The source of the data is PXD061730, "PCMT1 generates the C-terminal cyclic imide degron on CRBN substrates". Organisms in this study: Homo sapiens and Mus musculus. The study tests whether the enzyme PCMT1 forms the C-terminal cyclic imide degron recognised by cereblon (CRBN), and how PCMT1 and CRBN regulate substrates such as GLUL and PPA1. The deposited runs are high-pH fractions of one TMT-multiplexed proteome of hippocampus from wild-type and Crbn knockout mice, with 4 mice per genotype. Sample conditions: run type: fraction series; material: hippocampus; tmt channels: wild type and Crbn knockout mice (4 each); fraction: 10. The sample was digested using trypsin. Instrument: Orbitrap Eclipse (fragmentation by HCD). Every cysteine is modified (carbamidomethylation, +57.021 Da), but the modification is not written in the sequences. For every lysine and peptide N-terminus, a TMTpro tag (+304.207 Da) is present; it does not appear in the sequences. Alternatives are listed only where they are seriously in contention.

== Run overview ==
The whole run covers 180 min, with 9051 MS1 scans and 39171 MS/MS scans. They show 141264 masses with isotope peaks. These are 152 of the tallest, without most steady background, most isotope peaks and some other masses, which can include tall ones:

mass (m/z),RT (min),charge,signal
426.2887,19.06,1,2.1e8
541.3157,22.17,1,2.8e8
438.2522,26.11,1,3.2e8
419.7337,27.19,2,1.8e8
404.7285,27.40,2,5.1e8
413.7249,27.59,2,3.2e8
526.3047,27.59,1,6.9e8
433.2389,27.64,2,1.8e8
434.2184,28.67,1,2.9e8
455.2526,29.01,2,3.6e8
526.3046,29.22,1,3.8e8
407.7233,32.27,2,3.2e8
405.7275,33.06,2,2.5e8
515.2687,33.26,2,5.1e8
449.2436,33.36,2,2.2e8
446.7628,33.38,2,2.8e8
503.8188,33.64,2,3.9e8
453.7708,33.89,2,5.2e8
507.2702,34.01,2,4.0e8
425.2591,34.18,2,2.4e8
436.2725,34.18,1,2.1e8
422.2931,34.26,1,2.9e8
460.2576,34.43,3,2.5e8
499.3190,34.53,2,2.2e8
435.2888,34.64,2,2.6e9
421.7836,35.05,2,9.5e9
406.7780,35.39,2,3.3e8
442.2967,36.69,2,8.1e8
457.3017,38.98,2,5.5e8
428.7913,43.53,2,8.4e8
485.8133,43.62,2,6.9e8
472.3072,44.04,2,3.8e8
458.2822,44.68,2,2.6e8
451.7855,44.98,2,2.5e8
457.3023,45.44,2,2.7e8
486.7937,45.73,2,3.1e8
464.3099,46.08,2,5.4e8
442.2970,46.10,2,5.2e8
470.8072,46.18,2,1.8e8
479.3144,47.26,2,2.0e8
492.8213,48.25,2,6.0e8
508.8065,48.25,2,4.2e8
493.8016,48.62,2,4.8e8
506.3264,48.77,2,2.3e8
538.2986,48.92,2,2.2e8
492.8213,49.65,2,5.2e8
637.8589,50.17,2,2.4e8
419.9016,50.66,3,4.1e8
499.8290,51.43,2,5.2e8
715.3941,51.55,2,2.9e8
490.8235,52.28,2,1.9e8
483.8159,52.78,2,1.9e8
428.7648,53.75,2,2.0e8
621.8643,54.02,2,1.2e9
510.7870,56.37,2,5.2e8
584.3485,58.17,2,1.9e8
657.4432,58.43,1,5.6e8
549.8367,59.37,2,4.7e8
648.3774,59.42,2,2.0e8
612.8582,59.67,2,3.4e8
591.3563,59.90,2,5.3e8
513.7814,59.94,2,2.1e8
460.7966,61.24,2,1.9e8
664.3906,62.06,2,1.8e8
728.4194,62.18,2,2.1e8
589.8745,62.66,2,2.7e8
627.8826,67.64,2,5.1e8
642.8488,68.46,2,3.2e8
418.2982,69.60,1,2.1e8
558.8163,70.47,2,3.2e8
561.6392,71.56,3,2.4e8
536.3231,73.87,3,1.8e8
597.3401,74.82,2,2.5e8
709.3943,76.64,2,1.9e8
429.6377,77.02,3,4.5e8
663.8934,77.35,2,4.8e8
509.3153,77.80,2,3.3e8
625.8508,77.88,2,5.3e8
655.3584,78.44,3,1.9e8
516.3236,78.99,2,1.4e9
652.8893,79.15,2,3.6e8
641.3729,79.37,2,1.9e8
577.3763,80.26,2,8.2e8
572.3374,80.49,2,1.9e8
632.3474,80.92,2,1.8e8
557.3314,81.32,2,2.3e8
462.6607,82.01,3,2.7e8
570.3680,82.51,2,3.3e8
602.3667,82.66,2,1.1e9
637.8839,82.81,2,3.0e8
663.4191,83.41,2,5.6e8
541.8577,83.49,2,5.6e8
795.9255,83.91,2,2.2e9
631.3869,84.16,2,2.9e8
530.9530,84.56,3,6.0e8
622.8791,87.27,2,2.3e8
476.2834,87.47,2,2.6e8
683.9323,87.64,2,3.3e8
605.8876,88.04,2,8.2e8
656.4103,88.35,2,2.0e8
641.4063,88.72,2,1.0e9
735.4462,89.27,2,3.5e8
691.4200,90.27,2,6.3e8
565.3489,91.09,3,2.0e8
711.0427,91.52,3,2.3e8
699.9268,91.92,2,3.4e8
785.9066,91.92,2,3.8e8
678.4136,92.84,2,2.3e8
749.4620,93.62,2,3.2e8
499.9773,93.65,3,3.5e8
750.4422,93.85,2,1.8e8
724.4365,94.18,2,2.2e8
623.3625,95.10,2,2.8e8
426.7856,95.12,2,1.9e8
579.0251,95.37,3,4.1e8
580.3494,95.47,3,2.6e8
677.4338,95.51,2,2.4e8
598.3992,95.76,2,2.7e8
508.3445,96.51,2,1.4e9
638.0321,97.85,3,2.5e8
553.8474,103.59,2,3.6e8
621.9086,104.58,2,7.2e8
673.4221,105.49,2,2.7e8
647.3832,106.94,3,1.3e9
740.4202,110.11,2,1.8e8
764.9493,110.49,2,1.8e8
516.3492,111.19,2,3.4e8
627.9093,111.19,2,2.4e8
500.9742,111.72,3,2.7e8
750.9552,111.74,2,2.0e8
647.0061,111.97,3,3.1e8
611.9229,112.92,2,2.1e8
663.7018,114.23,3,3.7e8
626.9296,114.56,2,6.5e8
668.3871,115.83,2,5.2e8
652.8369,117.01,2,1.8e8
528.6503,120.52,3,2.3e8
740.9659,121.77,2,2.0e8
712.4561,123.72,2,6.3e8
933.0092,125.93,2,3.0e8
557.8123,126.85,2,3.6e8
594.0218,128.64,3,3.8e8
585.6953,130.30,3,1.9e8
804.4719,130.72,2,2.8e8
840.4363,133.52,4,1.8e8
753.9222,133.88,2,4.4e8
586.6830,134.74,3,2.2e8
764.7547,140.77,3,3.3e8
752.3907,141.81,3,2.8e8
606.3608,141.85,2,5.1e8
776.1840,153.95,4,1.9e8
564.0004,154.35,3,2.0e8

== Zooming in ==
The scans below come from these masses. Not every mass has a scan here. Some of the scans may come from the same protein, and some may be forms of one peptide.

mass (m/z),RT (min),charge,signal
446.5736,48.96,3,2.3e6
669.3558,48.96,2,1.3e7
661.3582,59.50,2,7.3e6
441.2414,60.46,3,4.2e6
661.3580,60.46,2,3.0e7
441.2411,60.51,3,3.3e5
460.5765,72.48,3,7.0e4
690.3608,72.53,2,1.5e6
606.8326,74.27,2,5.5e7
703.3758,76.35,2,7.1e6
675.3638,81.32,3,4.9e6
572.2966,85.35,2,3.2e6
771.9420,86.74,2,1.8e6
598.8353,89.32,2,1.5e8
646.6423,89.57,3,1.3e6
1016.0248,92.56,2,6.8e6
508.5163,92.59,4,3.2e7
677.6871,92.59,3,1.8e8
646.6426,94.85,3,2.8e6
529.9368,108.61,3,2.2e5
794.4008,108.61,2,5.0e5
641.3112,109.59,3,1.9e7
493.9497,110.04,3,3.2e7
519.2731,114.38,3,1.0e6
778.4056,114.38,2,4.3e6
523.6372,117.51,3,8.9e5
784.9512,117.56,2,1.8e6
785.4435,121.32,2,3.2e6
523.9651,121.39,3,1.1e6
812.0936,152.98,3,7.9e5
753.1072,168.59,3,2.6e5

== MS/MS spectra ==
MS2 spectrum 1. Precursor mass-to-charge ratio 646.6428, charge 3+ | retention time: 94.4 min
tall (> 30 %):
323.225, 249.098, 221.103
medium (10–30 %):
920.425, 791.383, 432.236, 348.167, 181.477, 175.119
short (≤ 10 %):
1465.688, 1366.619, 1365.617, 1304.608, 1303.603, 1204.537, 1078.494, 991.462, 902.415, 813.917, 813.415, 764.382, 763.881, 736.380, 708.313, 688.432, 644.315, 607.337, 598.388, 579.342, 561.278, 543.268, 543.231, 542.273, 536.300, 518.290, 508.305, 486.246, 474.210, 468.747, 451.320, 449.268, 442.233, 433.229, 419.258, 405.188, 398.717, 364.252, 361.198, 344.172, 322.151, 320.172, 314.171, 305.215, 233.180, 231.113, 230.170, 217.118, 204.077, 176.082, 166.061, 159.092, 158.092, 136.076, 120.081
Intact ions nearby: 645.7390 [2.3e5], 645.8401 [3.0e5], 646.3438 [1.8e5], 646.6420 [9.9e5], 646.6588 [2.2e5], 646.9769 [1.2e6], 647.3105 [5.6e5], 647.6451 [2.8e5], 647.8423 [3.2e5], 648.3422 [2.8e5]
Ion assignments:
mz,ion
175.119,y1 +R
361.198,y2 +W
432.236,y3 +A
561.278,y4 +E
708.313,y5 +M(+15.99)
398.717,b5^2+
442.233,b6^2+ +S
542.273,b8^2+ +AE
158.092,y1-17
344.172,y2-17
543.268,y4-18
644.315,y5-64
791.383,y6-64
920.425,y7-64
991.462,y8-64
1078.494,y9-64
433.229,b6-18^2+
468.747,b7-18^2+
120.081,Imm-F
159.092,Imm-W
305.215,cleaved tag
Plausible peptides:
* Q(-17.03)HVGSSAEFM(+15.99)EAWR | very low
Protein: Calretinin (Calb2, Q08331), if the peptide is right

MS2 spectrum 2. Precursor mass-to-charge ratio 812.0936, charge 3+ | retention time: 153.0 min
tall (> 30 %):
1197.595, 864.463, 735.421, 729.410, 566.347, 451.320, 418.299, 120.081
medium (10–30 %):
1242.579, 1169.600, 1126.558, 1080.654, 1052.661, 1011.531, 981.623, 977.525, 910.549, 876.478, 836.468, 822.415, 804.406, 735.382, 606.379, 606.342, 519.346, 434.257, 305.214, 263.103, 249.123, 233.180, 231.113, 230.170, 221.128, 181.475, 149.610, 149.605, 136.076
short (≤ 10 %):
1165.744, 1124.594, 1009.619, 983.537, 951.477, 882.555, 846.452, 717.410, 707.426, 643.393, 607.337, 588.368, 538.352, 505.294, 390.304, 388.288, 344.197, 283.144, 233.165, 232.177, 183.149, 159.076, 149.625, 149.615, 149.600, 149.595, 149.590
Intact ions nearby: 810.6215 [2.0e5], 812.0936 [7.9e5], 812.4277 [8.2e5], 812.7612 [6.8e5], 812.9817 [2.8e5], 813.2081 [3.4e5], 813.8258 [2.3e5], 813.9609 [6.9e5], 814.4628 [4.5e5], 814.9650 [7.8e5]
Ion assignments:
mz,ion
451.320,y1 +K
566.347,y2 +D
729.410,y3 +Y
876.478,y4 +F
977.525,y5 +T
1124.594,y6 +F
418.299,b1 +L
519.346,b2 +T
606.379,b3 +S
735.421,b4 +E
864.463,b5 +E
1011.531,b6 +F
1126.558,b7 +N(+0.98)
1197.595,b8 +A
588.368,b3-18
717.410,b4-18
846.452,b5-18
390.304,a1
707.426,a4
836.468,a5
983.537,a6
1169.600,a8
221.128,FT-28 internal
231.113,FT-18 internal
249.123,FT internal
263.103,FN(+0.98) internal
120.081,Imm-F
136.076,Imm-Y
305.214,cleaved tag
Plausible peptides:
* LTSEEFN(+0.98)AIFTFYDK | very high
Protein: Calretinin (Calb2, Q08331)

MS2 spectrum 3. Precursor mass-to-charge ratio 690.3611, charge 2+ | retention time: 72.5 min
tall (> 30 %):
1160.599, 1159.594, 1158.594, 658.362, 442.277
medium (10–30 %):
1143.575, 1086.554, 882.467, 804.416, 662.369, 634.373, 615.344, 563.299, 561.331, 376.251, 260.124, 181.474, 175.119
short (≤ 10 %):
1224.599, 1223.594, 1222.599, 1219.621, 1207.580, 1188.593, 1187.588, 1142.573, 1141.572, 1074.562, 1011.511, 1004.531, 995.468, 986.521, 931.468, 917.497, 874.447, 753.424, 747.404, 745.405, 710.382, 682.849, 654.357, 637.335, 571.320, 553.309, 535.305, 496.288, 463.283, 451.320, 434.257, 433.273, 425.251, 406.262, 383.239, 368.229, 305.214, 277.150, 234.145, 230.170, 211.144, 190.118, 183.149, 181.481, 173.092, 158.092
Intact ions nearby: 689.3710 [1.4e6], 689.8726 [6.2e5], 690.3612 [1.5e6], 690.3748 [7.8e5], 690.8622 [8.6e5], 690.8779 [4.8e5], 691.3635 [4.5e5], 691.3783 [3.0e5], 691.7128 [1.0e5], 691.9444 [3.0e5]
Ion assignments:
mz,ion
175.119,y1 +R
442.277,y4 +GPL
571.320,y5 +E
434.257,b1 +E
563.299,b2 +E
662.369,b3 +V
995.468,b6 +M(+15.99)EG
158.092,y1-17
368.229,y3-17
425.251,y4-17
553.309,y5-18
654.357,y6-64
753.424,y7-64
882.467,y8-64
745.405,b4-64
874.447,b5-64
931.468,b6-64
1187.588,b8-18
406.262,a1
535.305,a2
634.373,a3
658.362,prec-64^2+
305.214,cleaved tag
1188.593,b8-18 isotope
Plausible peptides:
* EEVM(+15.99)EGPLR | very high
Protein: Intercellular adhesion molecule 5 (Icam5, Q60625)

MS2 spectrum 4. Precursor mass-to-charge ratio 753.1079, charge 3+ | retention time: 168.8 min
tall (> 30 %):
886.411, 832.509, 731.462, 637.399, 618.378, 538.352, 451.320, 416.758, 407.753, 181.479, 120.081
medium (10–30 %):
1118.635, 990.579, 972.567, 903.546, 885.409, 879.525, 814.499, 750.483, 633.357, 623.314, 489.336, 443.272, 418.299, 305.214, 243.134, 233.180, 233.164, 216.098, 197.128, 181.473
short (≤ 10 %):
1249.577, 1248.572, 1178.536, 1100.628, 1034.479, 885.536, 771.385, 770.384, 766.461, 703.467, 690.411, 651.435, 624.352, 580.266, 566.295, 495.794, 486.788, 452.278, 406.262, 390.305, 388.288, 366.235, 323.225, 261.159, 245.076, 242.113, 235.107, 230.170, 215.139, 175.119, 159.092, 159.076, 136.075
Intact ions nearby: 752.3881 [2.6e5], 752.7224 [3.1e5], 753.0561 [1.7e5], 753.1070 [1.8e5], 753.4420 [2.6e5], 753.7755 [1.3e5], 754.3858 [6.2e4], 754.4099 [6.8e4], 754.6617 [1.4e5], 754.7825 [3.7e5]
Ion assignments:
mz,ion
451.320,y1 +K
637.399,y2 +W
750.483,y3 +I
879.525,y4 +E
418.299,b1 +L
489.336,b2 +A
618.378,b3 +E
731.462,b4 +L
832.509,b5 +T
903.546,b6 +A
990.579,b7 +S
1118.635,b8 +Q
814.499,b5-18
885.536,b6-18
972.567,b7-18
1100.628,b8-18
390.305,a1
703.467,a4
159.076,AS internal
197.128,LT-18 internal
215.139,LT internal
216.098,SQ internal
233.164,FL-28 internal
243.134,EL internal
261.159,FL internal
120.081,Imm-F
159.092,Imm-W
305.214,cleaved tag
Plausible peptides:
* LAELTASQFLEIWK | very high
Protein: Calretinin (Calb2, Q08331)

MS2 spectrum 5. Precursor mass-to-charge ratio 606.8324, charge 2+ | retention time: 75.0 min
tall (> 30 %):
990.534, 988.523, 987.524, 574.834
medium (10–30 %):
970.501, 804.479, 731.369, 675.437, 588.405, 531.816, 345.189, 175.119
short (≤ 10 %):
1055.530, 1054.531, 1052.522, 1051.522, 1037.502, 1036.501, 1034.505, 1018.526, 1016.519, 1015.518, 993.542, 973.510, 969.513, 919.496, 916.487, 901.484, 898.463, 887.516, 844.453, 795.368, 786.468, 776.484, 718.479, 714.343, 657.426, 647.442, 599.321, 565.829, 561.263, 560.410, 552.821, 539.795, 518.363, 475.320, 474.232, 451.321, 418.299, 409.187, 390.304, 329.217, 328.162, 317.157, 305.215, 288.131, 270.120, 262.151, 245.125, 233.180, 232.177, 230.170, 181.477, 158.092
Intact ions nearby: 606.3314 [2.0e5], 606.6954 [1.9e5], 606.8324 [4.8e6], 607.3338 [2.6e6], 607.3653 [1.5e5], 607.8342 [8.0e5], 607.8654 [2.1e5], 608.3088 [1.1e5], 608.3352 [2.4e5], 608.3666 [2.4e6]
Ion assignments:
mz,ion
175.119,y1 +R
262.151,y2 +S
409.187,y3 +M(+15.99)
795.368,y7
418.299,b1 +L
475.320,b2 +G
588.405,b3 +L
675.437,b4 +S
804.479,b5 +E
158.092,y1-17
245.125,y2-17
345.189,y3-64
474.232,y4-64
561.263,y5-64
731.369,y7-64
657.426,b4-18
786.468,b5-18
887.516,b6-64
390.304,a1
560.410,a3
647.442,a4
776.484,a5
574.834,prec-64^2+
305.215,cleaved tag
Plausible peptides:
* LGLSEM(+15.99)SR | very high
Protein: Calretinin (Calb2, Q08331)

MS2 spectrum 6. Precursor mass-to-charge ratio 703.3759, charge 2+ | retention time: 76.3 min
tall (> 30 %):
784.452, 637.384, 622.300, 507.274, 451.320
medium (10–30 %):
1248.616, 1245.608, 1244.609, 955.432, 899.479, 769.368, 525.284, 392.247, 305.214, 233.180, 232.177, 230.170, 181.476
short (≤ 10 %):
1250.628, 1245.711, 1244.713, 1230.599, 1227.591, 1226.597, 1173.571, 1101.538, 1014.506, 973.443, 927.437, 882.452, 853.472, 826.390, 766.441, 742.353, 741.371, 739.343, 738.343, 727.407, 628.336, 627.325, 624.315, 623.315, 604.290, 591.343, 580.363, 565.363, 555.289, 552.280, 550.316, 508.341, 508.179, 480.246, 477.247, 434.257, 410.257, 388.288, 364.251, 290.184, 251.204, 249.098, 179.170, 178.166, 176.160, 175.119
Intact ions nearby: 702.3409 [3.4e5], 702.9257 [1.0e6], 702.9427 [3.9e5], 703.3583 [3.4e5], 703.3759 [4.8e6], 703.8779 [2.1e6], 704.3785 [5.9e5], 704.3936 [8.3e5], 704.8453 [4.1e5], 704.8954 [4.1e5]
Ion assignments:
mz,ion
451.320,y1 +K
580.363,y2 +E
637.384,y3 +G
784.452,y4 +F
899.479,y5 +N(+0.98)
1014.506,y6 +D
392.247,b1 +S
507.274,b2 +D
622.300,b3 +N(+0.98)
769.368,b4 +F
826.390,b5 +G
955.432,b6 +E
766.441,y4-18
882.452,y5-17
604.290,b3-18
364.251,a1
741.371,a4
927.437,a6
305.214,cleaved tag
Plausible peptides:
* SDN(+0.98)FGEK | very high
Protein: Calretinin (Calb2, Q08331)

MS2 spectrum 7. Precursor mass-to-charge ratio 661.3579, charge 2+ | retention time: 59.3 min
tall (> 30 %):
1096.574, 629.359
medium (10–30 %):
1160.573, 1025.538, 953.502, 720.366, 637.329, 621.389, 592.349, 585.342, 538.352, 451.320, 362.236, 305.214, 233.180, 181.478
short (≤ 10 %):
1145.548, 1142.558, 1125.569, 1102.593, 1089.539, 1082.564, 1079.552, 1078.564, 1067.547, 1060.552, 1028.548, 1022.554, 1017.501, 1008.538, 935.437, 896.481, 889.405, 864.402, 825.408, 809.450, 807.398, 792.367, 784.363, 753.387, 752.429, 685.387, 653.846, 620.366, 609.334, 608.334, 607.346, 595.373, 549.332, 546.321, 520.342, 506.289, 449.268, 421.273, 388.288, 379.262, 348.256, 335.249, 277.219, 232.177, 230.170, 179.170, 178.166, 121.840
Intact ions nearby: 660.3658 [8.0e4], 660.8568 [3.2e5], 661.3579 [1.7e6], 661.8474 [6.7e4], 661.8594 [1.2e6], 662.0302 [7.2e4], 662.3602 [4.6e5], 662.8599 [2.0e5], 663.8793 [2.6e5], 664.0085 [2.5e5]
Ion assignments:
mz,ion
451.320,y1 +K
538.352,y2 +S
685.387,y3 +M(+15.99)
362.236,b1 +G
449.268,b2 +S
506.289,b3 +G
637.329,b4 +M
784.363,b5 +M(+15.99)
520.342,y2-18
621.389,y3-64
752.429,y4-64
809.450,y5-64
896.481,y6-64
720.366,b5-64
807.398,b6-64
421.273,a2
609.334,a4
629.359,prec-64^2+
305.214,cleaved tag
Plausible peptides:
* GSGMM(+15.99)SK | very high
Protein: Calretinin (Calb2, Q08331)

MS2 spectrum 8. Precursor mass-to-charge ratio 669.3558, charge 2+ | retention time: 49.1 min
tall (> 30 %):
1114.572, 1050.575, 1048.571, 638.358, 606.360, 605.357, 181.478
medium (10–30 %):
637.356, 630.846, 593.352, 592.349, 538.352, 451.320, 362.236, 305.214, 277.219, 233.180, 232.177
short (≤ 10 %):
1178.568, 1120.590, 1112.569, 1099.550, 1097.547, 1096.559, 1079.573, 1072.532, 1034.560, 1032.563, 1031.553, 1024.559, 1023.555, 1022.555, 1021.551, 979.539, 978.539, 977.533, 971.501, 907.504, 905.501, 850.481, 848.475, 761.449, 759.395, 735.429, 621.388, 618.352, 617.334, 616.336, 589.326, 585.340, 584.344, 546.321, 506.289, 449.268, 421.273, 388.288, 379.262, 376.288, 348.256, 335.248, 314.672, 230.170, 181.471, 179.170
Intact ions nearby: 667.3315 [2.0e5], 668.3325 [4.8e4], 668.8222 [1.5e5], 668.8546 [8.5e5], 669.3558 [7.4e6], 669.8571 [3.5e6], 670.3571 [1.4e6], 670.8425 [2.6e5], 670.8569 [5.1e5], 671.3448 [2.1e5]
Relative to scan 7, the neutral mass is about 16.00 Da heavier. Recurring here: that scan's b1, b2, b3, y1 and y2.
Ion assignments:
mz,ion
451.320,y1 +K
538.352,y2 +S
362.236,b1 +G
449.268,b2 +S
506.289,b3 +G
621.388,y3-64
589.326,b4-64
421.273,a2
637.356,prec-64^2+
305.214,cleaved tag
Plausible peptides:
* GSGM(+15.99)M(+15.99)SK | high
Protein: Calretinin (Calb2, Q08331)

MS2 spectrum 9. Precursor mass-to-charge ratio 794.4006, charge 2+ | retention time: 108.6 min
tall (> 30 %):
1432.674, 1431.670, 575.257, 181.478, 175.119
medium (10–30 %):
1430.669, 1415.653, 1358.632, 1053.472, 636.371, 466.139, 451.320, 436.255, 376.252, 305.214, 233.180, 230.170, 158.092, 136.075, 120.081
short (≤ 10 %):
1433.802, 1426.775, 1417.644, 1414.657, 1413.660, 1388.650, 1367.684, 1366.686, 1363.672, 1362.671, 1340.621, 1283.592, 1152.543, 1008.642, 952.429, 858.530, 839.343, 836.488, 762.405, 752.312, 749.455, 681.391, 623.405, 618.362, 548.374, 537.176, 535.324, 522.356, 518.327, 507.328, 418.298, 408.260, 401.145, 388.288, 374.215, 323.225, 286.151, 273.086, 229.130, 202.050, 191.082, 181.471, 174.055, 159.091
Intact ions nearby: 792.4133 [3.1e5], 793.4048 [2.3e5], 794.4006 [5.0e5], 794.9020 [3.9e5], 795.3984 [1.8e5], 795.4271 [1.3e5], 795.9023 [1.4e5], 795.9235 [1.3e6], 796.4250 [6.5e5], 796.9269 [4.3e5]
Ion assignments:
mz,ion
175.119,y1 +R
374.215,y4 +AGA
752.312,y6 +CW(+31.99)
839.343,y7 +S
952.429,y8 +I
1053.472,y9 +T
1152.543,y10 +V
436.255,b1 +M
535.324,b2 +V
636.371,b3 +T
749.455,b4 +I
836.488,b5 +S
158.092,y1-17
229.130,y2-17
286.151,y3-17
575.257,y5-17
618.362,b3-18
408.260,a1
507.328,a2
466.139,SCW(+31.99) internal
537.176,SCW(+31.99)A internal
159.091,Imm-W
305.214,cleaved tag
Plausible peptides:
* MVTISCW(+31.99)AGAR | high
Protein: Intercellular adhesion molecule 5 (Icam5, Q60625)

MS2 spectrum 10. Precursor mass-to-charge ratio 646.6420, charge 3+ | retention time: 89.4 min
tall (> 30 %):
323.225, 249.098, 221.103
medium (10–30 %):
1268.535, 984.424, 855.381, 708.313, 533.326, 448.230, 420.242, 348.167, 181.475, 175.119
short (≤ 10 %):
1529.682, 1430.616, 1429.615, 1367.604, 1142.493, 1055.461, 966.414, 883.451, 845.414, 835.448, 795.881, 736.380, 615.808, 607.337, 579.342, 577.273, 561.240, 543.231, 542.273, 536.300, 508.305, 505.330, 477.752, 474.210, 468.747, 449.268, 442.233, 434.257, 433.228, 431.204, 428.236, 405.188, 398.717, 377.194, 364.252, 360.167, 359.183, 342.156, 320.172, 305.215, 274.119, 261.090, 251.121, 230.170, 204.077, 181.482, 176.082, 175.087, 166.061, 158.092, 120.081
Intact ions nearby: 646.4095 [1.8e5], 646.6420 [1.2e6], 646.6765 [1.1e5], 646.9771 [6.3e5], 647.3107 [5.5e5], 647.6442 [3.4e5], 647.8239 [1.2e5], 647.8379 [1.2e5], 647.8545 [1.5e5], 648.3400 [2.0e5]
Ion assignments:
mz,ion
175.119,y1 +R
377.194,y2 +W(+15.99)
448.230,y3 +A
577.273,y4 +E
708.313,y5 +M
855.381,y6 +F
984.424,y7 +E
1055.461,y8 +A
1142.493,y9 +S
398.717,b5^2+
883.451,b6 +S
442.233,b6^2+
477.752,b7^2+ +A
542.273,b8^2+ +E
615.808,b9^2+ +F
158.092,y1-17
359.183,y2-18
360.167,y2-17
431.204,y3-17
966.414,y7-18
1268.535,y11-18
1367.604,y12-18
433.228,b6-18^2+
468.747,b7-18^2+
120.081,Imm-F
305.215,cleaved tag
Plausible peptides:
* Q(-17.03)HVGSSAEFMEAW(+15.99)R | low
Protein: Calretinin (Calb2, Q08331), if the peptide is right

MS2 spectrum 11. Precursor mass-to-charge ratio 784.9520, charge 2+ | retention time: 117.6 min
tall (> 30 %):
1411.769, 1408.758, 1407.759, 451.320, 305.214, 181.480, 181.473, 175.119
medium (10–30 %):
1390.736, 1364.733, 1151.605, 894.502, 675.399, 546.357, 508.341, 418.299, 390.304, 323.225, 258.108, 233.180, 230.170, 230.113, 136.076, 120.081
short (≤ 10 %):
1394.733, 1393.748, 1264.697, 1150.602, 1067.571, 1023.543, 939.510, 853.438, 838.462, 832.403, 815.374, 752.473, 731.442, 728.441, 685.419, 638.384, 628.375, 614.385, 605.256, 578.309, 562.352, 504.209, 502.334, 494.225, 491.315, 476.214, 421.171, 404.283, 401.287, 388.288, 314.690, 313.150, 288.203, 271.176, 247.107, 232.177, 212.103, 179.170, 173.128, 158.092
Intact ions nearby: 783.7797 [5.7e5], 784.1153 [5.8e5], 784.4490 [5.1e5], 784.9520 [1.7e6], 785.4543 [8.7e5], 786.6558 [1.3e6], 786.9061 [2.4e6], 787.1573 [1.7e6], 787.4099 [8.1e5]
Ion assignments:
mz,ion
175.119,y1 +R
288.203,y2 +L
401.287,y3 +I
502.334,y4 +T
731.442,y6 +TQ
894.502,y7 +Y
1023.543,y8 +E
1151.605,y9 +Q
418.299,b1 +L
546.357,b2 +Q
675.399,b3 +E
838.462,b4 +Y
939.510,b5 +T
1067.571,b6 +Q
158.092,y1-17
271.176,y2-17
1150.602,b7-18
390.304,a1
421.171,QEY internal
494.225,YTQT internal
136.076,Imm-Y
305.214,cleaved tag
Plausible peptides:
* LQEYTQTILR | very high
Protein: Calretinin (Calb2, Q08331)

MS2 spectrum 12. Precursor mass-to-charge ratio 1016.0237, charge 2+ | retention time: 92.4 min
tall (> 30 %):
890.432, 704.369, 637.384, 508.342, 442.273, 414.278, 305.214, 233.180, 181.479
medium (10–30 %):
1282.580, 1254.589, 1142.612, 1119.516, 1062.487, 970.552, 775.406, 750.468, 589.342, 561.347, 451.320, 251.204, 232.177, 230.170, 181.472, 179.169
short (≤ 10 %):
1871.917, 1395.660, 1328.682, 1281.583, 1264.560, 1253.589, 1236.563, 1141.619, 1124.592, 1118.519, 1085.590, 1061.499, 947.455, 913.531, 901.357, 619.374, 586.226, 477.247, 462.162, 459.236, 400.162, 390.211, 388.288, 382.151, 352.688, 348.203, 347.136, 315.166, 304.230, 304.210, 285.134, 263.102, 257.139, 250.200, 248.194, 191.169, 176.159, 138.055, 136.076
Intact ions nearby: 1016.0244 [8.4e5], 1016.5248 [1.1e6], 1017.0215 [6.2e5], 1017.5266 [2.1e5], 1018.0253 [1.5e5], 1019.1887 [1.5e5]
Ion assignments:
mz,ion
451.320,y1 +K
508.342,y2 +G
637.384,y3 +E
750.468,y4 +I
913.531,y5 +Y
970.552,y6 +G
1141.619,y8 +GN
442.273,b1 +H
589.342,b2 +F
704.369,b3 +D
775.406,b4 +A
890.432,b5 +D
947.455,b6 +G
1061.499,b7 +N
1118.519,b8 +G
1281.583,b9 +Y
619.374,y3-18
1124.592,y8-17
1264.560,b9-17
414.278,a1
561.347,a2
1253.589,a9
263.102,FD internal
136.076,Imm-Y
305.214,cleaved tag
Plausible peptides:
* HFDADGNGYIEGK | very high
Protein: Calretinin (Calb2, Q08331)

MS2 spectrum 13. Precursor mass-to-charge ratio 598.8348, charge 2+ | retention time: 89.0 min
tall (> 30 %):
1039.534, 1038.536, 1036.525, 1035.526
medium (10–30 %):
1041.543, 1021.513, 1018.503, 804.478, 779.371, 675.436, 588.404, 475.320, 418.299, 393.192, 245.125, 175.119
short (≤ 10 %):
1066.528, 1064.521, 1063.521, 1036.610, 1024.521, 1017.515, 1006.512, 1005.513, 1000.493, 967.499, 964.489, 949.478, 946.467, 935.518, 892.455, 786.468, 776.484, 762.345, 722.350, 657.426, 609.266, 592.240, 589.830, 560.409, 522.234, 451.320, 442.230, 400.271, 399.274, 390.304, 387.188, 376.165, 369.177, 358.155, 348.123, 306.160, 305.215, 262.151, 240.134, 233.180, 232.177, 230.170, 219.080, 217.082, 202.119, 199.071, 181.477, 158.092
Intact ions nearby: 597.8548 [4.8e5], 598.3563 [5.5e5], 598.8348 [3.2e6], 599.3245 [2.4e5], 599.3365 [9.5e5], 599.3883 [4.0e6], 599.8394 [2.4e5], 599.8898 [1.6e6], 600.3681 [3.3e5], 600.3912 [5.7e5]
Relative to scan 5, the neutral mass is about 16.00 Da lighter. Shared peaks include scan 5's b1, b2, b3, b4, b5, y1 and y2. Moved by the same mass: scan 5's y3 to 393.192, y7 to 779.371.
Ion assignments:
mz,ion
175.119,y1 +R
262.151,y2 +S
393.192,y3 +M
522.234,y4 +E
609.266,y5 +S
722.350,y6 +L
779.371,y7 +G
418.299,b1 +L
475.320,b2 +G
588.404,b3 +L
675.436,b4 +S
804.478,b5 +E
935.518,b6 +M
158.092,y1-17
245.125,y2-17
376.165,y3-17
592.240,y5-17
762.345,y7-17
657.426,b4-18
786.468,b5-18
390.304,a1
560.409,a3
776.484,a5
589.830,prec-18^2+
348.123,SEM internal
387.188,GLSE internal
305.215,cleaved tag
Plausible peptides:
* LGLSEMSR | very high
Protein: Calretinin (Calb2, Q08331)

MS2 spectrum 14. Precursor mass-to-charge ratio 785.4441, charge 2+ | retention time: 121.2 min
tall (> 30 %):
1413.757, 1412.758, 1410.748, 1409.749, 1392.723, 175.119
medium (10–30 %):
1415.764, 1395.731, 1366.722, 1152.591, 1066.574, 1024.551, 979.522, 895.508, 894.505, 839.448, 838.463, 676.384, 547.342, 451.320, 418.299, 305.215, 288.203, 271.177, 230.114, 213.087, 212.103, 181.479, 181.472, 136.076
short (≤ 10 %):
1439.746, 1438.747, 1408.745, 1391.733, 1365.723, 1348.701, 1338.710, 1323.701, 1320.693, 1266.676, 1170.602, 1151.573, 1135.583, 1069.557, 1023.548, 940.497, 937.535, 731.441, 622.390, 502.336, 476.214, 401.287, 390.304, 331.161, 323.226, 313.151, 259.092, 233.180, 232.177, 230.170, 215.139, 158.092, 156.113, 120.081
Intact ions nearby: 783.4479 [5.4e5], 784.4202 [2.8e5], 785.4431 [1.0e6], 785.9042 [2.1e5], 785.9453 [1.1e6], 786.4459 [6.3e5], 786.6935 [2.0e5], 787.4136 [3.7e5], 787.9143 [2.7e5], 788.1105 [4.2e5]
Against scan 11, this peptide measures about 0.98 Da heavier. The peaks in common include that scan's b1, y1, y2, y3, y4, y6, y7 and y8. Shifted by that mass: scan 11's b2 to 547.342, b3 to 676.384, b4 to 839.448, b5 to 940.497, y9 to 1152.591.
Ion assignments:
mz,ion
175.119,y1 +R
288.203,y2 +L
401.287,y3 +I
502.336,y4 +T
731.441,y6 +TQ
894.505,y7 +Y
1023.548,y8 +E
1152.591,y9 +Q(+0.98)
418.299,b1 +L
547.342,b2 +Q(+0.98)
676.384,b3 +E
839.448,b4 +Y
940.497,b5 +T
158.092,y1-17
271.177,y2-17
390.304,a1
313.151,TQT-18 internal
331.161,TQT internal
136.076,Imm-Y
305.215,cleaved tag
Plausible peptides:
* LQ(+0.98)EYTQTILR | very high
Protein: Calretinin (Calb2, Q08331)

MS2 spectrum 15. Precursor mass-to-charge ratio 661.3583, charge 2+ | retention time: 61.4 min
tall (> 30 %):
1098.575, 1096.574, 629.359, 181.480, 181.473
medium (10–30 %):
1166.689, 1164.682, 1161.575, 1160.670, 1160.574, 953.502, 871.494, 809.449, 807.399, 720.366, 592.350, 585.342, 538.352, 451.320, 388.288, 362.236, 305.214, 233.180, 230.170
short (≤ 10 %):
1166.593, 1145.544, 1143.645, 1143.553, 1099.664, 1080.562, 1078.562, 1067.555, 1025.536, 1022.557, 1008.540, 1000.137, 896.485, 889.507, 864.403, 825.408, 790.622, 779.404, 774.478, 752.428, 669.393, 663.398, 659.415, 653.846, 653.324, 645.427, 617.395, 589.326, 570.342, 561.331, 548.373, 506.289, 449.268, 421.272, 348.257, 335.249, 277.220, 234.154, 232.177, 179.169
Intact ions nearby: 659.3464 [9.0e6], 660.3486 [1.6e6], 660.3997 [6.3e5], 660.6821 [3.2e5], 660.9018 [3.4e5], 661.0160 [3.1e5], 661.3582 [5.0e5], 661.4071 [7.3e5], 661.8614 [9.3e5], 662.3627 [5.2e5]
Same precursor as scan 7, but 2 min later. A modification may sit on another residue here, which would move the fragments between the two sites. Shared peaks include that scan's b1, b2, b3, y1 and y2.
Ion assignments:
mz,ion
451.320,y1 +K
538.352,y2 +S
669.393,y3 +M
362.236,b1 +G
449.268,b2 +S
506.289,b3 +G
653.324,b4 +M(+15.99)
752.428,y4-64
809.449,y5-64
896.485,y6-64
589.326,b4-64
720.366,b5-64
807.399,b6-64
421.272,a2
629.359,prec-64^2+
305.214,cleaved tag
Plausible peptides:
* GSGM(+15.99)MSK | high
Protein: Calretinin (Calb2, Q08331)

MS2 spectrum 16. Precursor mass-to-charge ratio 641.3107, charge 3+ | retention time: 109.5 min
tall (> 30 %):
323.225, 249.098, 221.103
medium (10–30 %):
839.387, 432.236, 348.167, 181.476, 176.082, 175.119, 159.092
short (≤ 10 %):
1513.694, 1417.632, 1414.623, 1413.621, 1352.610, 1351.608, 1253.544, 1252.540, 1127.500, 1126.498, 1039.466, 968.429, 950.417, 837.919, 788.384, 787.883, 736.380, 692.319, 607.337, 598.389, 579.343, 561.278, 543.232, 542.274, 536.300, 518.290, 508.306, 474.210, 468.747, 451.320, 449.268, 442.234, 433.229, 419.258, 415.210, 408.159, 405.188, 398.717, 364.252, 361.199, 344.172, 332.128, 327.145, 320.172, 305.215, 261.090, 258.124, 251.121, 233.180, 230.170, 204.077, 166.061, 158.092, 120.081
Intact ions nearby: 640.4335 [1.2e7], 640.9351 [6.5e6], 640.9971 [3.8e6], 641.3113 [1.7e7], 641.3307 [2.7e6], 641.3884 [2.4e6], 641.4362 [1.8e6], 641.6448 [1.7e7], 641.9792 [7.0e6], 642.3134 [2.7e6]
Ion assignments: no ion series assigned
Plausible peptides: unknown

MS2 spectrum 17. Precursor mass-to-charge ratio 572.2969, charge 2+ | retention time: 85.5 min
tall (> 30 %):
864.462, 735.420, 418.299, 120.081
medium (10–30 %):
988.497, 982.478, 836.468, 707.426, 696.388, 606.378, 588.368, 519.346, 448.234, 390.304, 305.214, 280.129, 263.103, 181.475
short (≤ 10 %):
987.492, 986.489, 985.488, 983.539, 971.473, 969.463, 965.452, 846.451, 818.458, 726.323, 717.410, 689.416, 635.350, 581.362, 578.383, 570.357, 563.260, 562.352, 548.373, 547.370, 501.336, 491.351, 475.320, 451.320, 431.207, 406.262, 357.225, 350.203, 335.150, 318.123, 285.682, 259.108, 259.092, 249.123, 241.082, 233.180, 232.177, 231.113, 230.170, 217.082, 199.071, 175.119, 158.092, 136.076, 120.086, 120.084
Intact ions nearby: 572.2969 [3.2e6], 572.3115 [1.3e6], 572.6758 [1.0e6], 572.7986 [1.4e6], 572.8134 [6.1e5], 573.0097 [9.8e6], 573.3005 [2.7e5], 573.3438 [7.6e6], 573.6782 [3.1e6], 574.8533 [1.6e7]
Relative to scan 2, the neutral mass is about 1290.68 Da lighter. The peaks in common include that scan's b1, b2, b3, b4 and b5.
Ion assignments:
mz,ion
280.129,y2 +FN
418.299,b1 +L
519.346,b2 +T
606.378,b3 +S
735.420,b4 +E
864.462,b5 +E
263.103,y2-17
501.336,b2-18
588.368,b3-18
717.410,b4-18
846.451,b5-18
390.304,a1
491.351,a2
578.383,a3
707.426,a4
836.468,a5
199.071,SE-18 internal
217.082,SE internal
241.082,EE-18 internal
259.092,EE internal
120.081,Imm-F
305.214,cleaved tag
Plausible peptides:
* LTSEEFN | high
Protein: Calretinin (Calb2, Q08331)

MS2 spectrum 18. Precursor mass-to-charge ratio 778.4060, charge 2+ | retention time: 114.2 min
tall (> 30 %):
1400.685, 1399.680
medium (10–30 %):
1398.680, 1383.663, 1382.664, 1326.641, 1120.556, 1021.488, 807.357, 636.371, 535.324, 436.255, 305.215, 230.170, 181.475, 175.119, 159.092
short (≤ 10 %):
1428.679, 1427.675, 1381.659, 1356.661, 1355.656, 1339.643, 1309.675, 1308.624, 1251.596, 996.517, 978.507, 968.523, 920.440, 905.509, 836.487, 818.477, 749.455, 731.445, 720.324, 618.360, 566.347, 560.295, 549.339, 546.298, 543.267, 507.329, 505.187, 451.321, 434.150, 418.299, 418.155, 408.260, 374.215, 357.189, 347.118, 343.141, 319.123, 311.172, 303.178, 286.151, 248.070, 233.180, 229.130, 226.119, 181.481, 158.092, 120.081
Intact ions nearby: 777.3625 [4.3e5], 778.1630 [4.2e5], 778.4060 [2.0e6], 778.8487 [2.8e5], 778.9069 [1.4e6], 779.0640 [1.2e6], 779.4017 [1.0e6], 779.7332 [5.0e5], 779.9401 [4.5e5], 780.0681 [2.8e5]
Against scan 9, this peptide measures about 31.99 Da lighter. Recurring here: scan 9's b1, b2, b3, b4, b5, y1 and y4. Moved by the same mass: scan 9's y6 to 720.324, y7 to 807.357, y8 to 920.440, y9 to 1021.488, y10 to 1120.556.
Ion assignments:
mz,ion
175.119,y1 +R
303.178,y3 +GA
374.215,y4 +A
560.295,y5 +W
720.324,y6 +C
807.357,y7 +S
920.440,y8 +I
1021.488,y9 +T
1120.556,y10 +V
436.255,b1 +M
535.324,b2 +V
636.371,b3 +T
749.455,b4 +I
836.487,b5 +S
996.517,b6 +C
158.092,y1-17
229.130,y2-17
286.151,y3-17
357.189,y4-17
543.267,y5-17
618.360,b3-18
731.445,b4-18
818.477,b5-18
978.507,b6-18
408.260,a1
507.329,a2
968.523,a6
418.155,CWA internal
434.150,SCW internal
505.187,SCWA internal
159.092,Imm-W
305.215,cleaved tag
Plausible peptides:
* MVTISCWAGAR | very high
Protein: Intercellular adhesion molecule 5 (Icam5, Q60625)

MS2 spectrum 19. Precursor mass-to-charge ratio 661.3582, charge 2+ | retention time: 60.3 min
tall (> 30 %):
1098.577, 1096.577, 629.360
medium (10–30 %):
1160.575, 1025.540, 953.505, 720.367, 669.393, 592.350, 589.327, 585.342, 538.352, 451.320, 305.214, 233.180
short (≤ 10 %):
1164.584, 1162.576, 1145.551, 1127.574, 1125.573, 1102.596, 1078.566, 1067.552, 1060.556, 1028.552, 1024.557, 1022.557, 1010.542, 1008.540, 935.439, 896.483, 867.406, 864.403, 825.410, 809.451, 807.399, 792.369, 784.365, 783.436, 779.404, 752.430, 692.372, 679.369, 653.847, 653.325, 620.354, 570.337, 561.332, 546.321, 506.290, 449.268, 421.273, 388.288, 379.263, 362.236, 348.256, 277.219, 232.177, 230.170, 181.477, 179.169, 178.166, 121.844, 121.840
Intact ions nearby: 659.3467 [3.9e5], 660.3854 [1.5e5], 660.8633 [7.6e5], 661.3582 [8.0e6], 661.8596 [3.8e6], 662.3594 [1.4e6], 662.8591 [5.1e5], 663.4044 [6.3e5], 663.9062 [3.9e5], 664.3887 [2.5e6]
The same precursor as scan 15. The peaks in common include scan 15's b1, b2, b3, b4, y1, y2 and y3.
Ion assignments:
mz,ion
451.320,y1 +K
538.352,y2 +S
669.393,y3 +M
362.236,b1 +G
449.268,b2 +S
506.290,b3 +G
653.325,b4 +M(+15.99)
784.365,b5 +M
752.430,y4-64
809.451,y5-64
896.483,y6-64
589.327,b4-64
720.367,b5-64
807.399,b6-64
421.273,a2
629.360,prec-64^2+
305.214,cleaved tag
Plausible peptides:
* GSGM(+15.99)MSK | high
Protein: Calretinin (Calb2, Q08331)

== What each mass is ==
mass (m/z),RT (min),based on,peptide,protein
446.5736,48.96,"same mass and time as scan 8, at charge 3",GSGM(+15.99)M(+15.99)SK,Calb2
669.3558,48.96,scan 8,GSGM(+15.99)M(+15.99)SK,Calb2
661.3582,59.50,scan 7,GSGMM(+15.99)SK,Calb2
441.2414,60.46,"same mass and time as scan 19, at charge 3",GSGM(+15.99)MSK,Calb2
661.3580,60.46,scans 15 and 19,GSGM(+15.99)MSK,Calb2
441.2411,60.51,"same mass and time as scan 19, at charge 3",GSGM(+15.99)MSK,Calb2
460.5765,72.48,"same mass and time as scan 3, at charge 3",EEVM(+15.99)EGPLR,Icam5
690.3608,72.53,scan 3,EEVM(+15.99)EGPLR,Icam5
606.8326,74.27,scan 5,LGLSEM(+15.99)SR,Calb2
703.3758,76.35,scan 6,SDN(+0.98)FGEK,Calb2
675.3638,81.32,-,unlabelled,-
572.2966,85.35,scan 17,LTSEEFN,Calb2
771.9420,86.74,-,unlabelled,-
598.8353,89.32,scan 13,LGLSEMSR,Calb2
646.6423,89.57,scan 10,Q(-17.03)HVGSSAEFMEAW(+15.99)R (only a guess),"Calb2, if the peptide is right"
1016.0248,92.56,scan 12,HFDADGNGYIEGK,Calb2
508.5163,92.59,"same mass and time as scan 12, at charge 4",HFDADGNGYIEGK,Calb2
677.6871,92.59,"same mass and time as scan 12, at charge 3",HFDADGNGYIEGK,Calb2
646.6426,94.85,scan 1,Q(-17.03)HVGSSAEFM(+15.99)EAWR (only a guess),"Calb2, if the peptide is right"
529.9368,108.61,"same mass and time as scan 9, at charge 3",MVTISCW(+31.99)AGAR,Icam5
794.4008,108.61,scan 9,MVTISCW(+31.99)AGAR,Icam5
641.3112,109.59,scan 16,unlabelled,-
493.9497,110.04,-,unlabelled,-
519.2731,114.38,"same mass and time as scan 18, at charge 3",MVTISCWAGAR,Icam5
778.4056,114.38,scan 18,MVTISCWAGAR,Icam5
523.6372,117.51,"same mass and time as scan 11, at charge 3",LQEYTQTILR,Calb2
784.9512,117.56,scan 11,LQEYTQTILR,Calb2
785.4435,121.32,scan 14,LQ(+0.98)EYTQTILR,Calb2
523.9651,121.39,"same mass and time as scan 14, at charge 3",LQ(+0.98)EYTQTILR,Calb2
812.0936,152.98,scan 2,LTSEEFN(+0.98)AIFTFYDK,Calb2
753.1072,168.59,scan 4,LAELTASQFLEIWK,Calb2

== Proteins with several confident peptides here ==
- Scans 2, 4, 5, 6, 7, 8, 11, 12, 13, 14, 15, 17 and 19: 8 peptides of Calretinin (Calb2, Q08331). These scans cover residues 13-39, 54-67, 152-161, 171-178 and 195-209 of its 271 residues. Scans 1 and 10 may belong here too.
- Scans 3, 9 and 18: 2 peptides of Intercellular adhesion molecule 5 (Icam5, Q60625). These scans cover residues 339-349 and 532-540 of its 917 residues.